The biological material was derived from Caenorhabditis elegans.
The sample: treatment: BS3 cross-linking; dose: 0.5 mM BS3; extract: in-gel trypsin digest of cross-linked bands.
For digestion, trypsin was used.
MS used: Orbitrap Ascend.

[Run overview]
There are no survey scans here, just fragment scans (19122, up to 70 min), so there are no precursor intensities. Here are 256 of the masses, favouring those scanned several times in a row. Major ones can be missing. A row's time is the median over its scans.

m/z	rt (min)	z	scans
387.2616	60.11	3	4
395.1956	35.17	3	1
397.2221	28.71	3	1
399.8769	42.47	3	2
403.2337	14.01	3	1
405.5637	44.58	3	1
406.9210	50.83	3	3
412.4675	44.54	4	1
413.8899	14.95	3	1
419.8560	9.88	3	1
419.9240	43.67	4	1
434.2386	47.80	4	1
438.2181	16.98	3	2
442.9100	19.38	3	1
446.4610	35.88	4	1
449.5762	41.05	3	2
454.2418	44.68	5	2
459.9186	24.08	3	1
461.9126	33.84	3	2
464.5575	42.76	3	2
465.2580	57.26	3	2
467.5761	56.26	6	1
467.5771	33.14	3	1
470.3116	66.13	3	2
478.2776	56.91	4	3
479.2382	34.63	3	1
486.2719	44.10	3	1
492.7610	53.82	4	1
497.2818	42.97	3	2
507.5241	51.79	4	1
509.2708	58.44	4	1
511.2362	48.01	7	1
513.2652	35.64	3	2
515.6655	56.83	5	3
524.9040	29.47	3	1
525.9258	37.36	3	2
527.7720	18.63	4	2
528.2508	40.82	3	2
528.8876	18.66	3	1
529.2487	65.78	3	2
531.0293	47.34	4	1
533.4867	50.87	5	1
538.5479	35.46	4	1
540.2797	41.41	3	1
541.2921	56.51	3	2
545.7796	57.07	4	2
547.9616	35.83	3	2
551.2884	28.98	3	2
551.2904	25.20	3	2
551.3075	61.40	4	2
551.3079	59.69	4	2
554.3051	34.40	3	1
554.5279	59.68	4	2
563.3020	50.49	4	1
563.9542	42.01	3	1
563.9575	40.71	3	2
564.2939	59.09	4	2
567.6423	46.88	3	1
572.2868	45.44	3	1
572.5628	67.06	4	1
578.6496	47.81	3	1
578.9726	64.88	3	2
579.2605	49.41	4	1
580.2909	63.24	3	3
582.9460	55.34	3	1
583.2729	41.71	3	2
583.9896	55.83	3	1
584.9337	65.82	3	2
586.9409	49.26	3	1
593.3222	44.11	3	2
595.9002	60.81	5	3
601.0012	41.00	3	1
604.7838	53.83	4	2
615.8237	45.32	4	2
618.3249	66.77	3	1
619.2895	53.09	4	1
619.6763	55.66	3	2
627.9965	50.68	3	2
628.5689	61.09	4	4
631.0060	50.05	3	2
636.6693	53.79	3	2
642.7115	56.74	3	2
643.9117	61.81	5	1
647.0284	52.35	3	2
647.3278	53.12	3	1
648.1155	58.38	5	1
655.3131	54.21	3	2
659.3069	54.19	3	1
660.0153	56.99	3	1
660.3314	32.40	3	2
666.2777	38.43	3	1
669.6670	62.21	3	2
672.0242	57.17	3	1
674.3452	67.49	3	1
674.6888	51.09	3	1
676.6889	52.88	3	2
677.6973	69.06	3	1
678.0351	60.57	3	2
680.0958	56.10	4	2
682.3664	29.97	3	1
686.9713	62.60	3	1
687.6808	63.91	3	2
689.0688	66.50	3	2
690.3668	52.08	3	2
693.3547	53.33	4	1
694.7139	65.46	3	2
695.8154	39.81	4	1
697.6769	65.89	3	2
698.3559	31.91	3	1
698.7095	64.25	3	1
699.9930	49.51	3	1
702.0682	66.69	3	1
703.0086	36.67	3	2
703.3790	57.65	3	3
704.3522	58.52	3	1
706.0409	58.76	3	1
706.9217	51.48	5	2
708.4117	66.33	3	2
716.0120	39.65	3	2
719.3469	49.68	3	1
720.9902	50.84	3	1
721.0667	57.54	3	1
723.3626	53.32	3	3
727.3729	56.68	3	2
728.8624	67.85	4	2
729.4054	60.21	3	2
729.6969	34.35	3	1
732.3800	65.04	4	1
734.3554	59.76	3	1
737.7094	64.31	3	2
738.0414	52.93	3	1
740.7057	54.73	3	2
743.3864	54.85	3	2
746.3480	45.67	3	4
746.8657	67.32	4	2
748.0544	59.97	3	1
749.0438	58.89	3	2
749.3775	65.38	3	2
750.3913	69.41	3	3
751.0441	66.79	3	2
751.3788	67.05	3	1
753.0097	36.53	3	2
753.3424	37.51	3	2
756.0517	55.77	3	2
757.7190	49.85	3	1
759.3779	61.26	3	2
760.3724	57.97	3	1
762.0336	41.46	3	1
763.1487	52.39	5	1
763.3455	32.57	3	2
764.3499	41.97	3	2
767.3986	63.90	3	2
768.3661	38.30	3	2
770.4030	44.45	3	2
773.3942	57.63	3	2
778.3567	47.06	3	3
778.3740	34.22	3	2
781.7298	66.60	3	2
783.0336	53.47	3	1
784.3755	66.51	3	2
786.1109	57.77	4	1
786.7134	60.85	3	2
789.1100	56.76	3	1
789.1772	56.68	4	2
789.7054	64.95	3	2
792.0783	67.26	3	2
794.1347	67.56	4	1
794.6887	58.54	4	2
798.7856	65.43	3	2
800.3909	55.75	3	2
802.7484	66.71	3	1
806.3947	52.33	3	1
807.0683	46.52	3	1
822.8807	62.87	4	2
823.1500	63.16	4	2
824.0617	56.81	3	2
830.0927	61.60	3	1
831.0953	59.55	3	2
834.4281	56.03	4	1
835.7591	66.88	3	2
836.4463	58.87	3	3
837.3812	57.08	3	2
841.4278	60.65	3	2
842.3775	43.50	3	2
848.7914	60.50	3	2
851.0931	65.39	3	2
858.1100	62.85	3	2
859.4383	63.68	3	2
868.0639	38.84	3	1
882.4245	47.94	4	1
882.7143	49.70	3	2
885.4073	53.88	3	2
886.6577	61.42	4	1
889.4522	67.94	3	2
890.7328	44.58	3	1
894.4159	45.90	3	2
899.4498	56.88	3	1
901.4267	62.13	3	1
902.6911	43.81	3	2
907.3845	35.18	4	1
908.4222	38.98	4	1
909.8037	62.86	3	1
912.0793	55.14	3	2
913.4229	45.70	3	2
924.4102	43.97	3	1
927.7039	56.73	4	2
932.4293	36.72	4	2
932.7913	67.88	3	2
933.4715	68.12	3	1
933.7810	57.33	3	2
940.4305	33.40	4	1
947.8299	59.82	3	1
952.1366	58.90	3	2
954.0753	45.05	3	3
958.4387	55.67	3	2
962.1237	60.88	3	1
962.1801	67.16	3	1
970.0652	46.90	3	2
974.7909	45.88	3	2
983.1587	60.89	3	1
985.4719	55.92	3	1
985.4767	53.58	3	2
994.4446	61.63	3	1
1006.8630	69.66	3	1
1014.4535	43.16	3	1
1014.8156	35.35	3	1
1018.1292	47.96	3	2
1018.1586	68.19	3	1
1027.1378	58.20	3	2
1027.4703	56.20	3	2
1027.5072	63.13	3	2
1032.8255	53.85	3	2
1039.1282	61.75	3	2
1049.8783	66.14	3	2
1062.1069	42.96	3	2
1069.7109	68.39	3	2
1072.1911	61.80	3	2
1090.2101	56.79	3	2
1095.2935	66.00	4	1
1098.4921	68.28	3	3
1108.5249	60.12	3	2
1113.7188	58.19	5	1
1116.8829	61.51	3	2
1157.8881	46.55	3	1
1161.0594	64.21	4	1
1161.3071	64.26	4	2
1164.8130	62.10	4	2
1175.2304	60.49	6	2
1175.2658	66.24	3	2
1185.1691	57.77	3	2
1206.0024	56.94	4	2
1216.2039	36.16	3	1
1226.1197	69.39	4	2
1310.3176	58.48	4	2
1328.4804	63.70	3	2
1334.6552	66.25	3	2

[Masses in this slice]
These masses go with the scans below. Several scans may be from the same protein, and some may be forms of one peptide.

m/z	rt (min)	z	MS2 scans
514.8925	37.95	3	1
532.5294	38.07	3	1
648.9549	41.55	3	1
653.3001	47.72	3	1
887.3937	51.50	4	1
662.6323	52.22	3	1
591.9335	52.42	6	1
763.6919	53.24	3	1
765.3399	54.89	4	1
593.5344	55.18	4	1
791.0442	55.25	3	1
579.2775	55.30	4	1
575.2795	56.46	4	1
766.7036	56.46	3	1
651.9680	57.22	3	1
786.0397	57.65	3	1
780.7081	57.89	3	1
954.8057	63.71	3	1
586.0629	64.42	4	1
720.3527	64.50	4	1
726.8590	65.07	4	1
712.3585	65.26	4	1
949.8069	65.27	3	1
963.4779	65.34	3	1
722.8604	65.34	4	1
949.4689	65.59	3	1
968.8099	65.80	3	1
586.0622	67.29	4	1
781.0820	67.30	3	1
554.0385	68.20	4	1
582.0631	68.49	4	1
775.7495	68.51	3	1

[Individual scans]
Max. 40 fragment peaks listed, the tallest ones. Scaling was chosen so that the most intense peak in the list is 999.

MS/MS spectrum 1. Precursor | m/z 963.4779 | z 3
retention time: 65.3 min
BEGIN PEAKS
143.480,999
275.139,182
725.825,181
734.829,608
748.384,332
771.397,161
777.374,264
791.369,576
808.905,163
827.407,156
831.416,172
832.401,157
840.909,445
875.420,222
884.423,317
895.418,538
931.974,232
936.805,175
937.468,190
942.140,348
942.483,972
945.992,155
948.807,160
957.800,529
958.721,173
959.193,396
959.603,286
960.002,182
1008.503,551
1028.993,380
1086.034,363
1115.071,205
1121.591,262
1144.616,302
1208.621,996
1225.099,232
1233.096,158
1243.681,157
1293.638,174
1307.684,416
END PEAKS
Candidate sequences: none found

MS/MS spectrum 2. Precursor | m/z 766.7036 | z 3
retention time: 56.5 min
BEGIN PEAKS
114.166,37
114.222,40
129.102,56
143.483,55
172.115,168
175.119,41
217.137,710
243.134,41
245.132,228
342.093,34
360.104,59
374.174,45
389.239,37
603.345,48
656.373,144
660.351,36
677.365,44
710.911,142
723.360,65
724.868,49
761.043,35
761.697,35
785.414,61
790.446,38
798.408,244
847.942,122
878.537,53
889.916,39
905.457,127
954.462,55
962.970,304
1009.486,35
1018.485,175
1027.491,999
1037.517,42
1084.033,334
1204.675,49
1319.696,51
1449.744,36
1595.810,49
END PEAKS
Candidate sequences:
1. MLEDDVFEDTANKIC(cam)KLEK - high
Assignments:
129.102 → y1-H2O
217.137 → a2
243.134 → LE internal
245.132 → b2
342.093 → EDD-H2O internal
360.104 → EDD internal
374.174 → b3
389.239 → y3
660.351 → y11^2
677.365 → y5
724.868 → y12^2
790.446 → y6
798.408 → y13^2
847.942 → y14^2
905.457 → y15^2
954.462 → y16-NH3^2
962.970 → y16^2
1018.485 → y17-H2O^2
1027.491 → y17^2
1084.033 → y18^2
1204.675 → y10
1319.696 → y11
1595.810 → y13

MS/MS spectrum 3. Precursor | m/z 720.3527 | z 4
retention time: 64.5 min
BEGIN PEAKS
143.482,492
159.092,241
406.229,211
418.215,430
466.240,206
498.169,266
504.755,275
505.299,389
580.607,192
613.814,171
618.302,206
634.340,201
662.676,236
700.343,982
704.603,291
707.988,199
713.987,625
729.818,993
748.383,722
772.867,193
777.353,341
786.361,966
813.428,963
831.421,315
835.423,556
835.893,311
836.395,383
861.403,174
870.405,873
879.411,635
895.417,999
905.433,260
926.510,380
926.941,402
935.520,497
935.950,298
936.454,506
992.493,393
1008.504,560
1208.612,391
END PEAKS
Candidate sequences:
1. EFDNKGVRDYAM(diox)IVSLLM(ox)NEVTSAK - very low
Assignments:
406.229 → y4
504.755 → y9^2
505.299 → y5
634.340 → y6
729.818 → b12^2
748.383 → y7
777.353 → b13-H2O^2
786.361 → b13^2
831.421 → y8-CH4SO
835.893 → b14^2
836.395 → b14^2+i
870.405 → b15-H2O^2
879.411 → b15^2
895.417 → y8
926.941 → b16-H2O^2
935.950 → b16^2
936.454 → b16^2+i
992.493 → b17^2
1008.504 → y9
1208.612 → y11

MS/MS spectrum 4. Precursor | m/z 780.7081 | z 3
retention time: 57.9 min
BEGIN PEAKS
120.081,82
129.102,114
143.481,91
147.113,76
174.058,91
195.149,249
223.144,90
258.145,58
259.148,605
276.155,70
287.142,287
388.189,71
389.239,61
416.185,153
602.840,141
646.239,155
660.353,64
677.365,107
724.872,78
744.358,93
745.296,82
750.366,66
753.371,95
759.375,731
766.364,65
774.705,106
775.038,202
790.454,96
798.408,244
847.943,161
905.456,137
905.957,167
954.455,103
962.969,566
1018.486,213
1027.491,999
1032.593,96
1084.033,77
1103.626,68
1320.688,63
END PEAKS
Against scan 2, the neutral mass is about 42.01 Da heavier. Recurring here: that scan's y11^2, y12^2, y13^2, y14^2, y15^2, y16^2, y17^2 and y18^2. Shifted by that mass: scan 2's b2 to 287.142, b3 to 416.185.
Candidate sequences:
1. (+26)-M(ox)LEDDVFEDTANKIC(cam)KLEK - fairly high
Assignments:
120.081 → imm. F
129.102 → y1-H2O
147.113 → y1
174.058 → b1
223.144 → b2-CH4SO
258.145 → y2-H2O
259.148 → a2
276.155 → y2
287.142 → b2
388.189 → a3
389.239 → y3
416.185 → b3
602.840 → y10^2
646.239 → b5
660.353 → y11^2
677.365 → y5
724.872 → y12^2
759.375 → p-CH4SO^3
774.705 → p-H2O^3
775.038 → p-NH3^3
790.454 → y6
798.408 → y13^2
847.943 → y14^2
905.456 → y15^2
905.957 → y15^2+i
954.455 → y16-NH3^2
962.969 → y16^2
1018.486 → y17-H2O^2
1027.491 → y17^2
1032.593 → y8
1084.033 → y18^2
1103.626 → y9

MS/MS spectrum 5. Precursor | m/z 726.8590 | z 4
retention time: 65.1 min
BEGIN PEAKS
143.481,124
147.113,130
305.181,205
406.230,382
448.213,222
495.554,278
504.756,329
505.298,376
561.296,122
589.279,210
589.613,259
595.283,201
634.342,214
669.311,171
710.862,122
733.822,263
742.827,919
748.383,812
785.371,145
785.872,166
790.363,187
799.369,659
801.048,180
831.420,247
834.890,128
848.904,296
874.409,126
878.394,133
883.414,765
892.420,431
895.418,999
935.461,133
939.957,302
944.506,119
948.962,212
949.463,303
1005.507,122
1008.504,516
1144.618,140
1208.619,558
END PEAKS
Candidate sequences:
1. EFDNK(cm)GVRDYAMIVSLLM(ox)NEVTSAK - low
Assignments:
147.113 → y1
305.181 → y3
406.230 → y4
448.213 → y8^2
495.554 → b12^3
504.756 → y9^2
505.298 → y5
561.296 → y10^2
595.283 → b15^3
634.342 → y6
710.862 → p-CH4SO^4
733.822 → b12-H2O^2
742.827 → b12^2
748.383 → y7
790.363 → b13-H2O^2
799.369 → b13^2
831.420 → y8-CH4SO
848.904 → b14^2
878.394 → y8-NH3
883.414 → b15-H2O^2
892.420 → b15^2
895.418 → y8
939.957 → b16-H2O^2
944.506 → y9-CH4SO
948.962 → b16^2
949.463 → b16^2+i
1005.507 → b17^2
1008.504 → y9
1144.618 → y11-CH4SO
1208.619 → y11

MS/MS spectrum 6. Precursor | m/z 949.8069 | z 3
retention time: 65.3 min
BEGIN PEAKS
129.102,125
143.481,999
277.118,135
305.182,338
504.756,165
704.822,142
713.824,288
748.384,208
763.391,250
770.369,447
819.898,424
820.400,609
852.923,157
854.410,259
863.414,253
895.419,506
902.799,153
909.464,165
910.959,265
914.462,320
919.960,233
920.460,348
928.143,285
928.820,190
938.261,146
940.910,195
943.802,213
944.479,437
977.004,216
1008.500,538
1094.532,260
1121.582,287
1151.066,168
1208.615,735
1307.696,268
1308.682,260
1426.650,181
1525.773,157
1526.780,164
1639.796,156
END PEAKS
Candidate sequences:
1. EFDNKGVRDYAMIVSLLM(ox)NEVTSAK at M+1 - fairly high
Assignments:
129.102 → y1-H2O
277.118 → b2
305.182 → y3
504.756 → y9^2
704.822 → b12-H2O^2
713.824 → b12^2
748.384 → y7
770.369 → b13^2
819.898 → b14^2
820.400 → b14^2+i
854.410 → b15-H2O^2
863.414 → b15^2
895.419 → y8
910.959 → b16-H2O^2
919.960 → b16^2
920.460 → b16^2+i
928.143 → p-CH4SO^3
943.802 → p-NH3^3
1008.500 → y9
1121.582 → y10
1208.615 → y11
1307.696 → y12
1426.650 → b12

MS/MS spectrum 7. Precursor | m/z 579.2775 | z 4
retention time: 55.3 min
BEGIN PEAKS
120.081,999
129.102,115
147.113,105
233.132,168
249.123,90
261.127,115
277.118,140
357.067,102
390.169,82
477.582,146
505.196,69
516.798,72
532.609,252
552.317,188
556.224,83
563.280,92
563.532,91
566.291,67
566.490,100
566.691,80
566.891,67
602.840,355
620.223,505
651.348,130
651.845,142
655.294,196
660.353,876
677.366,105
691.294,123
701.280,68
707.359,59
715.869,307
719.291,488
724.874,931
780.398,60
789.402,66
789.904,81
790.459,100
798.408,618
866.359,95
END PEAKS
Compared with scan 2, the neutral mass is about 15.99 Da heavier. Shared peaks include that scan's y5, y11^2, y12^2 and y13^2. Moved by the same mass: that scan's b2 to 261.127, b3 to 390.169.
Candidate sequences:
1. M(ox)LEDDVFEDTANKIC(cam)KLEK - high
Assignments:
120.081 → imm. F
129.102 → y1-H2O
147.113 → y1
233.132 → a2
249.123 → FE-CO internal
261.127 → b2
277.118 → FE internal
390.169 → b3
505.196 → b4
516.798 → y8^2
532.609 → y13^3
552.317 → y9^2
556.224 → b5-CH4SO
563.280 → p-CH4SO^4
563.532 → p-CH4SO^4+i
602.840 → y10^2
620.223 → b5
651.348 → y11-H2O^2
651.845 → y11-NH3^2
655.294 → b6-CH4SO
660.353 → y11^2
677.366 → y5
691.294 → a6
701.280 → b6-H2O
715.869 → y12-H2O^2
719.291 → b6
724.874 → y12^2
789.402 → y13-H2O^2
789.904 → y13-H2O^2+i
798.408 → y13^2
866.359 → b7

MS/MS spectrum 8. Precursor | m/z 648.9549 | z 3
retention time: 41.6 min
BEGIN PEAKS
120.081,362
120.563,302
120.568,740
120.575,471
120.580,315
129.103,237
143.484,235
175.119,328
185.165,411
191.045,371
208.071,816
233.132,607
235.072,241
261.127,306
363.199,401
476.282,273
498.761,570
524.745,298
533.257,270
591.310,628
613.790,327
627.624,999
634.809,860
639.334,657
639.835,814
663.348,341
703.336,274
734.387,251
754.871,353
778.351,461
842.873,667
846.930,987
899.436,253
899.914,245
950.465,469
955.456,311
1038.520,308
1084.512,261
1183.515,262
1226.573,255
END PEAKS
Candidate sequences:
1. M(ox)LEDDVFEDTAN(deam)KIC(cam)K - fairly high
Assignments:
120.081 → imm. F
129.103 → y1-H2O
233.132 → a2
261.127 → b2
613.790 → y10^2
627.624 → p-CH4SO^3
663.348 → y5
734.387 → y6
778.351 → y13^2
842.873 → y14^2
950.465 → y8
1226.573 → y10

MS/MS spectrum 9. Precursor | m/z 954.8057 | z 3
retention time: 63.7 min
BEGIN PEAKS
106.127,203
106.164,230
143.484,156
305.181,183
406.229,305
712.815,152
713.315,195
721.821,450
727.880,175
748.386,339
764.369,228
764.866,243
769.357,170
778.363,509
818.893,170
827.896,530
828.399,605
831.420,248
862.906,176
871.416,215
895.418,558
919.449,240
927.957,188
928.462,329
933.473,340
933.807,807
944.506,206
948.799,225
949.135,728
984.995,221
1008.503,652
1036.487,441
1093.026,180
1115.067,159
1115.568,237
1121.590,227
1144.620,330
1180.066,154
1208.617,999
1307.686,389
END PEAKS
Candidate sequences:
1. EFDNKGVRDYAM(ox)IVSLLM(ox)NEVTSAK - fairly high
Assignments:
305.181 → y3
406.229 → y4
712.815 → b12-H2O^2
713.315 → b12-NH3^2
721.821 → b12^2
748.386 → y7
769.357 → b13-H2O^2
778.363 → b13^2
818.893 → b14-H2O^2
827.896 → b14^2
828.399 → b14^2+i
831.420 → y8-CH4SO
862.906 → b15-NH3^2
871.416 → b15^2
895.418 → y8
919.449 → b16-NH3^2
927.957 → b16^2
928.462 → b8-H2O
933.473 → p-CH4SO^3
933.807 → p-CH4SO^3+i
944.506 → y9-CH4SO
948.799 → p-H2O^3
949.135 → p-NH3^3
1008.503 → y9
1115.067 → y20^2
1115.568 → y20^2+i
1121.590 → y10
1144.620 → y11-CH4SO
1208.617 → y11
1307.686 → y12

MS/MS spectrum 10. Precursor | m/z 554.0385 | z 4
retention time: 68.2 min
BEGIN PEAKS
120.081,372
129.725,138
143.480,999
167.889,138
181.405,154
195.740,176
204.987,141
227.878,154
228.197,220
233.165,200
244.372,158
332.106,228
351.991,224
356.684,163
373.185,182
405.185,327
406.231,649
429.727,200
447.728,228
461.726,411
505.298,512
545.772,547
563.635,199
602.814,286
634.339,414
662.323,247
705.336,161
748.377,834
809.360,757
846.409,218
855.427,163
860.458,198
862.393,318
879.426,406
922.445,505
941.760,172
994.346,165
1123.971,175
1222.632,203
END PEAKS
Candidate sequences:
1. GVRDYAM(ox)IVSLLMNEVTSAK - fairly high
Assignments:
405.185 → b7^2
406.231 → y4
461.726 → b8^2
505.298 → y5
545.772 → b10-H2O^2
602.814 → b11-NH3^2
634.339 → y6
662.323 → b6
748.377 → y7
809.360 → b7
846.409 → b15-NH3^2
862.393 → y8-NH3
879.426 → y8
922.445 → b8

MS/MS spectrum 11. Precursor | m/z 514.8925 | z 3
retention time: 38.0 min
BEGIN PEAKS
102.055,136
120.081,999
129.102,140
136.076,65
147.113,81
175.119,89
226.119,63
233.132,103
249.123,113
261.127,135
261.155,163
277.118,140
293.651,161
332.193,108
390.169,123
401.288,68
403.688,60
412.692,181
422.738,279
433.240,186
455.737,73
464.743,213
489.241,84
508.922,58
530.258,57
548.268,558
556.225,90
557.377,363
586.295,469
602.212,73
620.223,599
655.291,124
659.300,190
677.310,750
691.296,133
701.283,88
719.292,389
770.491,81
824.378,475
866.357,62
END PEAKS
Against scan 7, this peptide measures about 771.43 Da lighter. Recurring here: that scan's b2, b3, b5, b6, b7 and y1. Moved by the same mass, divided by the ion's charge: that scan's y13^2 to 412.692 (y7^2 here).
Candidate sequences:
1. M(ox)LEDDVFEDTANK - high
Assignments:
102.055 → imm. E
120.081 → imm. F
129.102 → y1-H2O
147.113 → y1
233.132 → a2
249.123 → FE-CO internal
261.127 → b2
261.155 → y2
277.118 → FE internal
332.193 → y3
390.169 → b3
403.688 → y7-H2O^2
412.692 → y7^2
433.240 → y4
530.258 → y5-H2O
548.268 → y5
556.225 → b5-CH4SO
602.212 → b5-H2O
620.223 → b5
655.291 → b6-CH4SO
659.300 → y6-H2O
677.310 → y6
691.296 → a6
701.283 → b6-H2O
719.292 → b6
824.378 → y7
866.357 → b7

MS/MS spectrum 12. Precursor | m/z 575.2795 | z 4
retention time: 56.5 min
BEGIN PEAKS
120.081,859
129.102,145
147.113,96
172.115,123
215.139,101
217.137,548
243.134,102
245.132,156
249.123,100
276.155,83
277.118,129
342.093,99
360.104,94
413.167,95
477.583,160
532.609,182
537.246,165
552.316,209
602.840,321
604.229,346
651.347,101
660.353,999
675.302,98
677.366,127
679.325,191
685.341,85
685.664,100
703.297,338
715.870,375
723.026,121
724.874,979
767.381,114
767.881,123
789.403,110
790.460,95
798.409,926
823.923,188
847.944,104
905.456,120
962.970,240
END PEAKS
Same neutral mass as scan 2, at another charge and at about the same time. Shared peaks include that scan's b2, y5, y11^2, y12^2, y13^2, y14^2, y15^2 and y16^2.
Candidate sequences:
1. MLEDDVFEDTANKIC(cam)KLEK - high
Assignments:
120.081 → imm. F
129.102 → y1-H2O
147.113 → y1
215.139 → LE-CO internal
217.137 → a2
243.134 → LE internal
245.132 → b2
249.123 → FE-CO internal
276.155 → y2
277.118 → FE internal
342.093 → EDD-H2O internal
360.104 → EDD internal
532.609 → y13^3
552.316 → y9^2
602.840 → y10^2
604.229 → b5
651.347 → y11-H2O^2
660.353 → y11^2
675.302 → a6
677.366 → y5
703.297 → b6
715.870 → y12-H2O^2
723.026 → y18^3
724.874 → y12^2
789.403 → y13-H2O^2
798.409 → y13^2
847.944 → y14^2
905.456 → y15^2
962.970 → y16^2

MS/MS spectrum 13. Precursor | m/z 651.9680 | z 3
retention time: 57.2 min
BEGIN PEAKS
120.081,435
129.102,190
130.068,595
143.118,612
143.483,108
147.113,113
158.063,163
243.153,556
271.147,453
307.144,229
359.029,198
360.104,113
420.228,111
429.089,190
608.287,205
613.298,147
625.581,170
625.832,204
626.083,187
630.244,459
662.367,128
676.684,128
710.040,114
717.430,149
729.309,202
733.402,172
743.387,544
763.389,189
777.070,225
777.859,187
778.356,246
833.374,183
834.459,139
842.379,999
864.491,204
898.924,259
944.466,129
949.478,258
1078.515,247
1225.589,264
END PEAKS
Candidate sequences:
1. (+26)-MLEDDVFEDTANKIC(cam)K - fairly high
Assignments:
120.081 → imm. F
129.102 → y1-H2O
130.068 → a1
147.113 → y1
158.063 → b1
243.153 → a2
271.147 → b2
307.144 → y2
360.104 → EDD internal
420.228 → y3
613.298 → y10^2
630.244 → b5
662.367 → y5
729.309 → b6
733.402 → y6
777.859 → y13^2
778.356 → y13^2+i
833.374 → y14-H2O^2
842.379 → y14^2
898.924 → y15^2
949.478 → y8
1078.515 → y9
1225.589 → y10

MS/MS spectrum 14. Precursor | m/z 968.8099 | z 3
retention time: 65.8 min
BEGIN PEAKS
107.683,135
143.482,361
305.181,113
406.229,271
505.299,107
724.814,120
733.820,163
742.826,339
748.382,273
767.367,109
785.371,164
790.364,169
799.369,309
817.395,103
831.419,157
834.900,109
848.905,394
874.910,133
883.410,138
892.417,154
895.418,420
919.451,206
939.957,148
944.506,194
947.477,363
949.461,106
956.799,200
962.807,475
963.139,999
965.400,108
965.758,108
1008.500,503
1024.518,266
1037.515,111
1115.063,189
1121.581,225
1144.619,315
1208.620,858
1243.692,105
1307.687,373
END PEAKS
Candidate sequences:
1. EFDNK(cm)GVRDYAMIVSLLM(ox)NEVTSAK - very low
Assignments:
305.181 → y3
406.229 → y4
505.299 → y5
733.820 → b12-H2O^2
742.826 → b12^2
748.382 → y7
790.364 → b13-H2O^2
799.369 → b13^2
831.419 → y8-CH4SO
848.905 → b14^2
883.410 → b15-H2O^2
892.417 → b15^2
895.418 → y8
939.957 → b16-H2O^2
944.506 → y9-CH4SO
947.477 → p-CH4SO^3
962.807 → p-H2O^3
963.139 → p-NH3^3
1008.500 → y9
1121.581 → y10
1144.619 → y11-CH4SO
1208.620 → y11
1243.692 → y12-CH4SO
1307.687 → y12

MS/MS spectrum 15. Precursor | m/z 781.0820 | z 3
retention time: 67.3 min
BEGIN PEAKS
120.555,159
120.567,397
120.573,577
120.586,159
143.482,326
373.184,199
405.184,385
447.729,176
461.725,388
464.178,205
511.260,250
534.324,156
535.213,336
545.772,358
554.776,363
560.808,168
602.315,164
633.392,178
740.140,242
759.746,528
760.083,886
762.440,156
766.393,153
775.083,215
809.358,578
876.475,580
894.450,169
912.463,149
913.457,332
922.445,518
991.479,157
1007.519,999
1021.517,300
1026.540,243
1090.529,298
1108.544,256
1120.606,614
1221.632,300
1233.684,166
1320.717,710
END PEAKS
Against scan 10, the neutral mass is about 128.10 Da heavier. Recurring here: scan 10's b7, b7^2, b8 and b8^2. Moved by the same mass: that scan's y4 to 534.324 (y5 here), y5 to 633.392 (y6 here), y6 to 762.440 (y7 here), y7 to 876.475 (y8 here), y8 to 1007.519 (y9 here).
Candidate sequences:
1. GVRDYAM(ox)IVSLLMNEVTSAKK - high
Assignments:
405.184 → b7^2
461.725 → b8^2
511.260 → b9^2
534.324 → y5
545.772 → b10-H2O^2
554.776 → b10^2
560.808 → y10^2
602.315 → b11-H2O^2
633.392 → y6
759.746 → p-CH4SO^3
760.083 → p-CH4SO^3+i
762.440 → y7
775.083 → p-H2O^3
809.358 → b7
876.475 → y8
894.450 → a8
922.445 → b8
1007.519 → y9
1021.517 → b9
1090.529 → b10-H2O
1108.544 → b10
1120.606 → y10
1221.632 → b11
1233.684 → y11
1320.717 → y12

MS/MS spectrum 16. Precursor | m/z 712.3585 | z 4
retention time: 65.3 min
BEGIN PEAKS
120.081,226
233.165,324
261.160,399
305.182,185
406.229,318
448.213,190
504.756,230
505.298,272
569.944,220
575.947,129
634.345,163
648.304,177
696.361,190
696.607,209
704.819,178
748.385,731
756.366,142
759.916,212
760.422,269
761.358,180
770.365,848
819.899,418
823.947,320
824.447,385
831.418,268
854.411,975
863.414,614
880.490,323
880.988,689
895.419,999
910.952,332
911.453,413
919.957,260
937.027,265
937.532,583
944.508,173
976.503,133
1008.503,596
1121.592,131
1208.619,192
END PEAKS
Against scan 9, this peptide measures about 15.99 Da lighter. Shared peaks include scan 9's y3, y4, y7, y8, y9, y10 and y11. Shifted by that mass, divided by the ion's charge: that scan's b13^2 to 770.365, b14^2 to 819.899, b15^2 to 863.414, b16^2 to 919.957.
Candidate sequences:
1. EFDNKGVRDYAMIVSLLM(ox)NEVTSAK - fairly high
Assignments:
120.081 → imm. F
305.182 → y3
406.229 → y4
448.213 → y8^2
504.756 → y9^2
505.298 → y5
575.947 → b15^3
634.345 → y6
648.304 → b11^2
696.361 → p-CH4SO^4
696.607 → p-CH4SO^4+i
704.819 → b12-H2O^2
748.385 → y7
761.358 → b13-H2O^2
770.365 → b13^2
819.899 → b14^2
831.418 → y8-CH4SO
854.411 → b15-H2O^2
863.414 → b15^2
895.419 → y8
910.952 → b16-H2O^2
911.453 → b16-NH3^2
919.957 → b16^2
944.508 → y9-CH4SO
976.503 → b17^2
1008.503 → y9
1121.592 → y10
1208.619 → y11

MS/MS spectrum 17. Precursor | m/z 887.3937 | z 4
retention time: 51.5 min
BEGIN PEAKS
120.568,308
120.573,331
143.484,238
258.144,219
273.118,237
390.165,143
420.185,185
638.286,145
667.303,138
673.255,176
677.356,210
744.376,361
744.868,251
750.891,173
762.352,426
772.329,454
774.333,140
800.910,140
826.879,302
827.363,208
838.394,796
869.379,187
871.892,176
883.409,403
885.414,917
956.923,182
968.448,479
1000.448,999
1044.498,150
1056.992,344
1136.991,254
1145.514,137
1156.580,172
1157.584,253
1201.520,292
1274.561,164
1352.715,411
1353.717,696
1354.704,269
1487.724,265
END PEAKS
Candidate sequences:
1. M(diox)TDGHVVLPYEC(cam)ISM(ox)IEPHREAYEEHEAR - very low
Assignments:
390.165 → PYE internal
638.286 → y15^3
667.303 → y16^3
673.255 → b6
762.352 → y12^2
772.329 → b7
774.333 → b13^2
826.879 → y13^2
883.409 → y14^2
885.414 → b8
956.923 → y15^2
968.448 → y16-CH4SO^2
1000.448 → y16^2
1056.992 → y17^2
1136.991 → y18^2
1145.514 → b10
1201.520 → y19^2
1274.561 → b11

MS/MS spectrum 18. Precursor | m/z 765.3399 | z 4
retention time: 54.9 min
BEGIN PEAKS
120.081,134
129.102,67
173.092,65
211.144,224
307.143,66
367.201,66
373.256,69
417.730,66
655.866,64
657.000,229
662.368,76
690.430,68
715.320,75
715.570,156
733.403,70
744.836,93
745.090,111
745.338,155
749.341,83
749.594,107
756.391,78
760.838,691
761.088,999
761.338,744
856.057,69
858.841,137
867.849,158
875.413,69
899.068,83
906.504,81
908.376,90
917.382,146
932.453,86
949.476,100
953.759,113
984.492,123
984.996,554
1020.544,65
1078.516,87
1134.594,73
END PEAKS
Compared with scan 13, this peptide measures about 1104.45 Da heavier. Recurring here: scan 13's y2, y5, y6, y8 and y9.
Candidate sequences:
1. EAYEEHEARM(ox)LEDDVFEDTANKIC(cam)K - fairly high
Assignments:
120.081 → imm. F
129.102 → y1-H2O
173.092 → a2
307.143 → y2
367.201 → y6^2
417.730 → y7^2
662.368 → y5
715.320 → y23^4
715.570 → y23^4+i
733.403 → y6
749.341 → p-CH4SO^4
749.594 → p-CH4SO^4+i
760.838 → p-H2O^4
761.088 → p-NH3^4
761.338 → p-NH3^4+i
856.057 → y21^3
858.841 → b14-H2O^2
867.849 → b14^2
899.068 → y22^3
908.376 → b15-H2O^2
917.382 → b15^2
932.453 → y8-NH3
949.476 → y8
1078.516 → y9

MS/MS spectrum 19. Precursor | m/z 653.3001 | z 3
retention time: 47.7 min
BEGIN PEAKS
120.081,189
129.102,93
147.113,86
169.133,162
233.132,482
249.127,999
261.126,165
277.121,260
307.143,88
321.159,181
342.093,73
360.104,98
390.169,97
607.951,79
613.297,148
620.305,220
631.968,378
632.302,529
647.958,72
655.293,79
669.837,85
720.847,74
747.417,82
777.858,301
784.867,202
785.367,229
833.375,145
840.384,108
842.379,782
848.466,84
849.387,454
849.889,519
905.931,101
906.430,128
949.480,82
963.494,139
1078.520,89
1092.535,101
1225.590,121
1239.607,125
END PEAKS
Relative to scan 8, the neutral mass is about 13.04 Da heavier. Recurring here: scan 8's b2. Moved by the same mass, divided by the ion's charge: that scan's y6 to 747.417, y8 to 963.494, y10 to 1239.607, y10^2 to 620.305, y13^2 to 784.867.
Candidate sequences:
1. M(ox)LEDDVFEDTANKIC(pam)K - fairly high
Assignments:
120.081 → imm. F
129.102 → y1-H2O
147.113 → y1
233.132 → a2
261.126 → b2
321.159 → y2
342.093 → EDD-H2O internal
360.104 → EDD internal
390.169 → b3
620.305 → y10^2
631.968 → p-CH4SO^3
632.302 → p-CH4SO^3+i
655.293 → b6-CH4SO
669.837 → y11^2
747.417 → y6
784.867 → y13^2
785.367 → y13^2+i
840.384 → y14-H2O^2
848.466 → y7
849.387 → y14^2
849.889 → y14^2+i
905.931 → y15^2
906.430 → y15^2+i
963.494 → y8
1092.535 → y9
1239.607 → y10

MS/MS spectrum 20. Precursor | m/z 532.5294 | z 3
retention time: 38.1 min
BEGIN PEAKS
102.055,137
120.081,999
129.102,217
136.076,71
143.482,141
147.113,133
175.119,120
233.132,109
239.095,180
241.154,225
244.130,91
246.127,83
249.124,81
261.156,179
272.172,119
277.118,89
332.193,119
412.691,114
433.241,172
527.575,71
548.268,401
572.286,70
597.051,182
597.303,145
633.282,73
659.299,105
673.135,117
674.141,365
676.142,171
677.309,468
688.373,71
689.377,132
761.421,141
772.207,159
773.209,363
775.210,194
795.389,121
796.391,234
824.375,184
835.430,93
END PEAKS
Relative to scan 11, this peptide measures about 52.91 Da heavier. The peaks in common include scan 11's y1, y2, y3, y4, y5, y6, y7 and y7^2. Moved by the same mass: scan 11's b5 to 673.135, b6 to 772.207.
Candidate sequences:
1. M(ox)LEDDVFEDTANK and an iron(III) ion in place of three protons (+52.911 Da), position not fixed by the fragments - fairly high
Assignments:
102.055 → imm. E
120.081 → imm. F
129.102 → y1-H2O
147.113 → y1
233.132 → a2
244.130 → y2-NH3
249.124 → FE-CO internal
261.156 → y2
277.118 → FE internal
332.193 → y3
412.691 → y7^2
433.241 → y4
548.268 → y5
659.299 → y6-H2O
673.135 → b5
677.309 → y6
772.207 → b6
824.375 → y7

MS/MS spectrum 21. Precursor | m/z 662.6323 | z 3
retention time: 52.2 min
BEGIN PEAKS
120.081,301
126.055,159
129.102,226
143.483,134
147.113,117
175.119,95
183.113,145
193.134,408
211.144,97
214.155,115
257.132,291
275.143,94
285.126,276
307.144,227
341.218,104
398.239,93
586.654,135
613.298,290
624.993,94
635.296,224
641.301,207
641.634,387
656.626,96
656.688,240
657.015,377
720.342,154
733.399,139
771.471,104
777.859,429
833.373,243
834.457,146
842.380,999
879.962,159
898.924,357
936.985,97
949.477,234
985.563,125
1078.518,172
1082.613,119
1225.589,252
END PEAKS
Compared with scan 18, the neutral mass is about 1072.46 Da lighter. Shared peaks include that scan's y2, y6, y8 and y9.
Candidate sequences:
1. (ac)-M(ox)LEDDVFEDTANKIC(cam)K - fairly high
Assignments:
120.081 → imm. F
129.102 → y1-H2O
147.113 → y1
275.143 → a2
285.126 → b2-H2O
307.144 → y2
613.298 → y10^2
641.301 → p-CH4SO^3
641.634 → p-CH4SO^3+i
656.626 → p-H2O^3
720.342 → y12^2
733.399 → y6
777.859 → y13^2
833.373 → y14-H2O^2
834.457 → y7
842.380 → y14^2
898.924 → y15^2
949.477 → y8
1078.518 → y9
1225.589 → y10

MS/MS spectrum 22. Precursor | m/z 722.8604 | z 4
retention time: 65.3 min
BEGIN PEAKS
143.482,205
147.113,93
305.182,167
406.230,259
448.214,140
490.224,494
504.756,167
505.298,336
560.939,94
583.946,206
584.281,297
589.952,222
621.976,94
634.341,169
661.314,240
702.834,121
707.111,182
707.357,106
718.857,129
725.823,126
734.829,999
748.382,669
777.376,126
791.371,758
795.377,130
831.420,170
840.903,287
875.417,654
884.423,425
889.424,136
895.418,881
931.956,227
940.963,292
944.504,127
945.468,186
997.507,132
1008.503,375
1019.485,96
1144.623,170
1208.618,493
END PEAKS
Candidate sequences:
1. (ac)-EFDNKGVRDYAMIVSLLM(ox)NEVTSAK - low
Assignments:
147.113 → y1
305.182 → y3
406.230 → y4
448.214 → y8^2
490.224 → b12^3
504.756 → y9^2
505.298 → y5
560.939 → b14^3
589.952 → b15^3
634.341 → y6
725.823 → b12-H2O^2
734.829 → b12^2
748.382 → y7
791.371 → b13^2
795.377 → b20^3
831.420 → y8-CH4SO
840.903 → b14^2
875.417 → b15-H2O^2
884.423 → b15^2
895.418 → y8
931.956 → b16-H2O^2
940.963 → b16^2
944.504 → y9-CH4SO
997.507 → b17^2
1008.503 → y9
1144.623 → y11-CH4SO
1208.618 → y11

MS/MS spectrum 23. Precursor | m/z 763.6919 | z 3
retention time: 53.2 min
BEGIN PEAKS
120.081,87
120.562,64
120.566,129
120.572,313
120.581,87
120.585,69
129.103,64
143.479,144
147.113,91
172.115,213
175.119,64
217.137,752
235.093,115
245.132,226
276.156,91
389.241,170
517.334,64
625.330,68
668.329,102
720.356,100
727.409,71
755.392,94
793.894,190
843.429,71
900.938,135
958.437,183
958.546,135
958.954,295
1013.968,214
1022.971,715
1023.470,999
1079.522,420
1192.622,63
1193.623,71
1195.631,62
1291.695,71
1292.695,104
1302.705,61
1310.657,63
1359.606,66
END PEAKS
Against scan 12, this peptide measures about 9.04 Da lighter. Recurring here: scan 12's b2, y1 and y2. Moved by the same mass, divided by the ion's charge: scan 12's y5 to 668.329, y12^2 to 720.356, y13^2 to 793.894, y14^2 to 843.429, y15^2 to 900.938.
Candidate sequences:
1. MLEDDVFEDTANKIC(triox)KLEK - fairly high
Assignments:
120.081 → imm. F
129.103 → y1-H2O
147.113 → y1
217.137 → a2
245.132 → b2
276.156 → y2
389.241 → y3
517.334 → y4
668.329 → y5
720.356 → y12^2
793.894 → y13^2
843.429 → y14^2
900.938 → y15^2
958.437 → y16^2
1013.968 → y17-H2O^2
1022.971 → y17^2
1023.470 → y17^2+i
1079.522 → y18^2
1195.631 → y10
1310.657 → y11

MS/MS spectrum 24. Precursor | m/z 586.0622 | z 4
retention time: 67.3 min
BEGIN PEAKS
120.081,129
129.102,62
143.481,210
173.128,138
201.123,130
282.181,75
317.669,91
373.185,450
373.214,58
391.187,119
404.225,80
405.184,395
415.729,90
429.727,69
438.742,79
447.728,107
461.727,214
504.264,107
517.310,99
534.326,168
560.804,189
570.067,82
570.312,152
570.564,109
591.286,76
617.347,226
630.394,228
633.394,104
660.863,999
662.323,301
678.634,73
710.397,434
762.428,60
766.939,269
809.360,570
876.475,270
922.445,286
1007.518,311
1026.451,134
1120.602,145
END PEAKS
Same neutral mass as scan 15, in a different charge state and at about the same time. The peaks in common include scan 15's b8^2, y5, y6, y7, y8, y9, y10 and y10^2.
Candidate sequences:
1. GVRDYAM(ox)IVSLLMNEVTSAKK - high
Assignments:
129.102 → a2
173.128 → SL-CO internal
201.123 → SL internal
405.184 → b7^2
438.742 → y8^2
461.727 → b8^2
504.264 → y9^2
534.326 → y5
560.804 → y10^2
591.286 → b5
617.347 → y11^2
633.394 → y6
660.863 → y12^2
662.323 → b6
710.397 → y13^2
762.428 → y7
766.939 → y14^2
809.360 → b7
876.475 → y8
922.445 → b8
1007.518 → y9
1120.602 → y10

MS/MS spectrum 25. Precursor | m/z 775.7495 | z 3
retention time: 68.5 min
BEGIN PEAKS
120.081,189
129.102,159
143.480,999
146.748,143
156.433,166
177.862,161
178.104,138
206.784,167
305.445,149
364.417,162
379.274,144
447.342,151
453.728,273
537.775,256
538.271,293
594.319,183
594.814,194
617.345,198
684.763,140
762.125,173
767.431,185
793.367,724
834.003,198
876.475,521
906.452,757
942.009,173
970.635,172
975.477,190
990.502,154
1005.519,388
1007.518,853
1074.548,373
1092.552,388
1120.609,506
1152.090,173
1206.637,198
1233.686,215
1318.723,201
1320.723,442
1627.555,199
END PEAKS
Compared with scan 24, this peptide measures about 15.99 Da lighter. Shared peaks include that scan's y8, y9, y10 and y11^2. Shifted by that mass, divided by the ion's charge: scan 24's b7 to 793.367, b8 to 906.452, b8^2 to 453.728.
Candidate sequences:
1. GVRDYAMIVSLLMNEVTSAKK - fairly high
Assignments:
129.102 → a2
453.728 → b8^2
537.775 → b10-H2O^2
538.271 → b10-NH3^2
594.319 → b11-H2O^2
594.814 → b11-NH3^2
617.345 → y11^2
793.367 → b7
876.475 → y8
906.452 → b8
990.502 → b18^2
1005.519 → b9
1007.518 → y9
1074.548 → b10-H2O
1092.552 → b10
1120.609 → y10
1233.686 → y11
1318.723 → b12
1320.723 → y12

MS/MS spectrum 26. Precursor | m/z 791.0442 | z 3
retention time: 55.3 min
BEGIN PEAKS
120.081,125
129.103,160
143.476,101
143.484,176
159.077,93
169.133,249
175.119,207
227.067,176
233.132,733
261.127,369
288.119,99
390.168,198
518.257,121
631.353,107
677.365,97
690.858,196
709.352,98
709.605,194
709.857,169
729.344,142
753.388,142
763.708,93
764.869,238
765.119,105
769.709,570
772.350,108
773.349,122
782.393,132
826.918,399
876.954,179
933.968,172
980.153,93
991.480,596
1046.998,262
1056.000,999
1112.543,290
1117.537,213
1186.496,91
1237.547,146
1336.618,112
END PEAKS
Candidate sequences:
1. M(ox)LEDDVFEDTANK(cam)IC(cam)KLEK - very low
Assignments:
120.081 → imm. F
129.103 → y1-H2O
233.132 → a2
261.127 → b2
288.119 → DTA internal
390.168 → b3
631.353 → y10^2
677.365 → y5
753.388 → y12^2
769.709 → p-CH4SO^3
826.918 → y13^2
933.968 → y15^2
991.480 → y16^2
1046.998 → y17-H2O^2
1056.000 → y17^2
1112.543 → y18^2

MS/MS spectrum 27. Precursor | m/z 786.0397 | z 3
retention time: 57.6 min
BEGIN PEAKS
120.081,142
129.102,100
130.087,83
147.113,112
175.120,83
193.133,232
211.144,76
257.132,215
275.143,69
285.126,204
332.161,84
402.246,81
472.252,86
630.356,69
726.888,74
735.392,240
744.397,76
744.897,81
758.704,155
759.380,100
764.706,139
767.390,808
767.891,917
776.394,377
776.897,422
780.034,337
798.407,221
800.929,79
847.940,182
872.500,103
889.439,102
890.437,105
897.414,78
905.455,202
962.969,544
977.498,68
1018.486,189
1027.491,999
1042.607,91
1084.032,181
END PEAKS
Candidate sequences:
1. (ac)-M(ox)LEDDVFEDTANKIC(cam)KLEK - low
Assignments:
120.081 → imm. F
129.102 → y1-H2O
130.087 → y1-NH3
147.113 → y1
275.143 → a2
285.126 → b2-H2O
764.706 → p-CH4SO^3
780.034 → p-H2O^3
798.407 → y13^2
847.940 → y14^2
905.455 → y15^2
962.969 → y16^2
1018.486 → y17-H2O^2
1027.491 → y17^2
1084.032 → y18^2

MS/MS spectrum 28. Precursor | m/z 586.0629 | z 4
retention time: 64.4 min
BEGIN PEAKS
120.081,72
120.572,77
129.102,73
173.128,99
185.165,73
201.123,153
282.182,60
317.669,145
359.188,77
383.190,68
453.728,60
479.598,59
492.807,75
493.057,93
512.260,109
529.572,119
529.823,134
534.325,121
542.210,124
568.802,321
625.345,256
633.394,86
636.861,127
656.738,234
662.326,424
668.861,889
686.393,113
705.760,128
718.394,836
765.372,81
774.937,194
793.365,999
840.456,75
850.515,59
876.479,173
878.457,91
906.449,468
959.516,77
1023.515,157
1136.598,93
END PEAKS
Same neutral mass as scan 15, at another charge, but 3 min earlier. A modification may sit on another residue here, which would move the fragments between the two sites. The peaks in common include that scan's y5, y6 and y8.
Candidate sequences:
1. GVRDYAMIVSLLM(ox)NEVTSAKK - high
Assignments:
129.102 → a2
173.128 → SL-CO internal
201.123 → SL internal
453.728 → b8^2
512.260 → y9^2
534.325 → y5
568.802 → y10^2
625.345 → y11^2
633.394 → y6
636.861 → y12-CH4SO^2
662.326 → b6
668.861 → y12^2
686.393 → y13-CH4SO^2
718.394 → y13^2
765.372 → a7
774.937 → y14^2
793.365 → b7
840.456 → y15^2
876.479 → y8
878.457 → a8
906.449 → b8
959.516 → y9-CH4SO
1023.515 → y9
1136.598 → y10

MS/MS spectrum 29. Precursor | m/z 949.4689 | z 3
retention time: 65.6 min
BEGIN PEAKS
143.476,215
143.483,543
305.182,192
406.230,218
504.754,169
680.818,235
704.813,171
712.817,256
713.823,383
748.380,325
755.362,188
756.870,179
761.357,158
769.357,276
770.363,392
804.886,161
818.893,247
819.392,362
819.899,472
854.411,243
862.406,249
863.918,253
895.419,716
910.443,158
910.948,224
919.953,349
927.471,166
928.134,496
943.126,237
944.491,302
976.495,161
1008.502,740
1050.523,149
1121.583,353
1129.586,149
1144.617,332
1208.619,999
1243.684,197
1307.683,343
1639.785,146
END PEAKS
The same neutral mass as scan 16, in a different charge state and at about the same time. Recurring here: that scan's y3, y4, y7, y8, y9, y9^2, y10 and y11.
Candidate sequences:
1. EFDNKGVRDYAMIVSLLM(ox)NEVTSAK - fairly high
Assignments:
305.182 → y3
406.230 → y4
504.754 → y9^2
704.813 → b12-H2O^2
713.823 → b12^2
748.380 → y7
761.357 → b13-H2O^2
770.363 → b13^2
819.899 → b14^2
854.411 → b15-H2O^2
895.419 → y8
910.948 → b16-H2O^2
919.953 → b16^2
928.134 → p-CH4SO^3
976.495 → b17^2
1008.502 → y9
1121.583 → y10
1144.617 → y11-CH4SO
1208.619 → y11
1243.684 → y12-CH4SO
1307.683 → y12

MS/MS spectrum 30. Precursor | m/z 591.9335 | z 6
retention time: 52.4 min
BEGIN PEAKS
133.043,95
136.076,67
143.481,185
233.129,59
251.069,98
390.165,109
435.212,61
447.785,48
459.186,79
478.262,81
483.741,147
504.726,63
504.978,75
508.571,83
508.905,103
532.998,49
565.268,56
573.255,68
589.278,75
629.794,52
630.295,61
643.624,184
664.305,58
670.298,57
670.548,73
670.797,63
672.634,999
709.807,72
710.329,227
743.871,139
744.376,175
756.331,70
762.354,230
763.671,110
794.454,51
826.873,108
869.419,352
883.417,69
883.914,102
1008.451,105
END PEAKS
Candidate sequences:
1. M(ox)TDGHVVLPYEC(cam)ISM(diox)IEPHREAYEEHEAR - very low
Assignments:
133.043 → imm. C(cam)
136.076 → imm. Y
251.069 → SM(diox) internal
390.165 → PYE internal
435.212 → b8^2
483.741 → b9^2
508.571 → y12^3
508.905 → y12^3+i
565.268 → b10^2
589.278 → y14^3
629.794 → b11^2
630.295 → b11^2+i
643.624 → y15^3
672.634 → y16^3
709.807 → b12^2
710.329 → y17^3
756.331 → b7
762.354 → y12^2
763.671 → y18^3
826.873 → y13^2
869.419 → b8
883.417 → y14^2
883.914 → y14^2+i
1008.451 → y16^2

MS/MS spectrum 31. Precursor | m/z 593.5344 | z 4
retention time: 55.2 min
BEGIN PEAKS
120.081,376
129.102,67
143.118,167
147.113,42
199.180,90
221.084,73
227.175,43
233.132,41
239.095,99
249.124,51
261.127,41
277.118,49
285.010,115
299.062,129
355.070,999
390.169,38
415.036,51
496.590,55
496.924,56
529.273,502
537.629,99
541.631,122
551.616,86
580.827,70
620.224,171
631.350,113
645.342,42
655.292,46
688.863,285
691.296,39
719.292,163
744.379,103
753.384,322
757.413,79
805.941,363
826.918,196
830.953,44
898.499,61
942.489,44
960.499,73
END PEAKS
Candidate sequences:
1. M(ox)LEDDVFEDTANK(cam)IC(cam)KLEK - very low
2. M(ox)LEDDVFEDTANKIC(cam)K(cam)LEK - very low
3. M(ox)LEDDVFEDTANKIC(cam)KLE(cam)K - very low
Assignments (first sequence):
120.081 → imm. F
129.102 → y1-H2O
147.113 → y1
233.132 → a2
261.127 → b2
390.169 → b3
551.616 → y13^3
580.827 → y9^2
620.224 → b5
631.350 → y10^2
655.292 → b6-CH4SO
688.863 → y11^2
691.296 → a6
719.292 → b6
744.379 → y12-H2O^2
753.384 → y12^2
826.918 → y13^2

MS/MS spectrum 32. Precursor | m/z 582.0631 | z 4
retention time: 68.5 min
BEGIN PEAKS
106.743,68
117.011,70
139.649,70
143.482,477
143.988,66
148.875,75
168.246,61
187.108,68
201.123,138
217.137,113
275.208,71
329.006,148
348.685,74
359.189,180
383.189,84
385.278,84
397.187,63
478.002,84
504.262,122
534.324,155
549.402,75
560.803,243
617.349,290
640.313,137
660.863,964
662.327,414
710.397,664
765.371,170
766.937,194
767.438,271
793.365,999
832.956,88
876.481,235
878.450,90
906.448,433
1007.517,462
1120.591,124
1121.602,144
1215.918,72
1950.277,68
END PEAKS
Same neutral mass as scan 25, in a different charge state and at about the same time. The peaks in common include scan 25's b7, b8, y8, y9, y10 and y11^2.
Candidate sequences:
1. GVRDYAMIVSLLMNEVTSAKK - high
Assignments:
187.108 → VS internal
201.123 → SL internal
275.208 → y2
359.189 → VTSA internal
397.187 → b7^2
504.262 → y9^2
534.324 → y5
560.803 → y10^2
617.349 → y11^2
660.863 → y12^2
662.327 → b6
710.397 → y13^2
765.371 → a7
766.937 → y14^2
767.438 → y14^2+i
793.365 → b7
876.481 → y8
878.450 → a8
906.448 → b8
1007.517 → y9
1120.591 → y10
1121.602 → y10+i

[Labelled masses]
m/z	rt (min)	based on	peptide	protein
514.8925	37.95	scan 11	M(ox)LEDDVFEDTANK	dpy-27
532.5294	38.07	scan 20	M(ox)LEDDVFEDTANK with an iron(III) ion in place of three protons (+52.911 Da); the site is not settled	dpy-27
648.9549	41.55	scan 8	M(ox)LEDDVFEDTAN(deam)KIC(cam)K	dpy-27
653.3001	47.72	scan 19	M(ox)LEDDVFEDTANKIC(pam)K	dpy-27
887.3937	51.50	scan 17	M(diox)TDGHVVLPYEC(cam)ISM(ox)IEPHREAYEEHEAR (only a guess)	dpy-27, if the peptide is right
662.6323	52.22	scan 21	(ac)-M(ox)LEDDVFEDTANKIC(cam)K	dpy-27
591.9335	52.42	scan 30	M(ox)TDGHVVLPYEC(cam)ISM(diox)IEPHREAYEEHEAR (only a guess)	dpy-27, if the peptide is right
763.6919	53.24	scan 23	MLEDDVFEDTANKIC(triox)KLEK	dpy-27
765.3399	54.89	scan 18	EAYEEHEARM(ox)LEDDVFEDTANKIC(cam)K	dpy-27
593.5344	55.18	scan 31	M(ox)LEDDVFEDTANK(cam)IC(cam)KLEK (only a guess)	dpy-27, if the peptide is right
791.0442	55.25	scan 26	M(ox)LEDDVFEDTANK(cam)IC(cam)KLEK (only a guess)	dpy-27, if the peptide is right
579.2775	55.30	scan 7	M(ox)LEDDVFEDTANKIC(cam)KLEK	dpy-27
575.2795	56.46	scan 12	MLEDDVFEDTANKIC(cam)KLEK	dpy-27
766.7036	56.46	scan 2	MLEDDVFEDTANKIC(cam)KLEK	dpy-27
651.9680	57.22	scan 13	(+26)-MLEDDVFEDTANKIC(cam)K	dpy-27
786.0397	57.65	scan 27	(ac)-M(ox)LEDDVFEDTANKIC(cam)KLEK (only a guess)	dpy-27, if the peptide is right
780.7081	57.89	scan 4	(+26)-M(ox)LEDDVFEDTANKIC(cam)KLEK	dpy-27
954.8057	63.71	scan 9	EFDNKGVRDYAM(ox)IVSLLM(ox)NEVTSAK	dpy-27
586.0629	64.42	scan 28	GVRDYAMIVSLLM(ox)NEVTSAKK	dpy-27
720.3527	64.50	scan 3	EFDNKGVRDYAM(diox)IVSLLM(ox)NEVTSAK (only a guess)	dpy-27, if the peptide is right
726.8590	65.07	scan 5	EFDNK(cm)GVRDYAMIVSLLM(ox)NEVTSAK (uncertain)	dpy-27, if the peptide is right
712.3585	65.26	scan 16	EFDNKGVRDYAMIVSLLM(ox)NEVTSAK	dpy-27
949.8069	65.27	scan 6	EFDNKGVRDYAMIVSLLM(ox)NEVTSAK at M+1	dpy-27
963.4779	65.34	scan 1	unknown	-
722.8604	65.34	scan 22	(ac)-EFDNKGVRDYAMIVSLLM(ox)NEVTSAK (only a guess)	dpy-27, if the peptide is right
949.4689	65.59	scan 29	EFDNKGVRDYAMIVSLLM(ox)NEVTSAK	dpy-27
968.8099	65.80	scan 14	EFDNK(cm)GVRDYAMIVSLLM(ox)NEVTSAK (only a guess)	dpy-27, if the peptide is right
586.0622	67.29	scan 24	GVRDYAM(ox)IVSLLMNEVTSAKK	dpy-27
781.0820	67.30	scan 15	GVRDYAM(ox)IVSLLMNEVTSAKK	dpy-27
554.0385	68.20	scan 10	GVRDYAM(ox)IVSLLMNEVTSAK	dpy-27
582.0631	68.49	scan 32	GVRDYAMIVSLLMNEVTSAKK	dpy-27
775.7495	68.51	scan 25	GVRDYAMIVSLLMNEVTSAKK	dpy-27

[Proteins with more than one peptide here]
- Scans 2, 4, 6, 7, 8, 9, 10, 11, 12, 13, 15, 16, 18, 19, 20, 21, 23, 24, 25, 28, 29 and 32: 7 peptides of Chromosome condensation protein dpy-27 (dpy-27, P48996). These scans cover residues 1103-1130 and 1138-1163 of its 1469 residues. Scans 3, 5, 14, 17, 22, 26, 27, 30 and 31 may belong here too.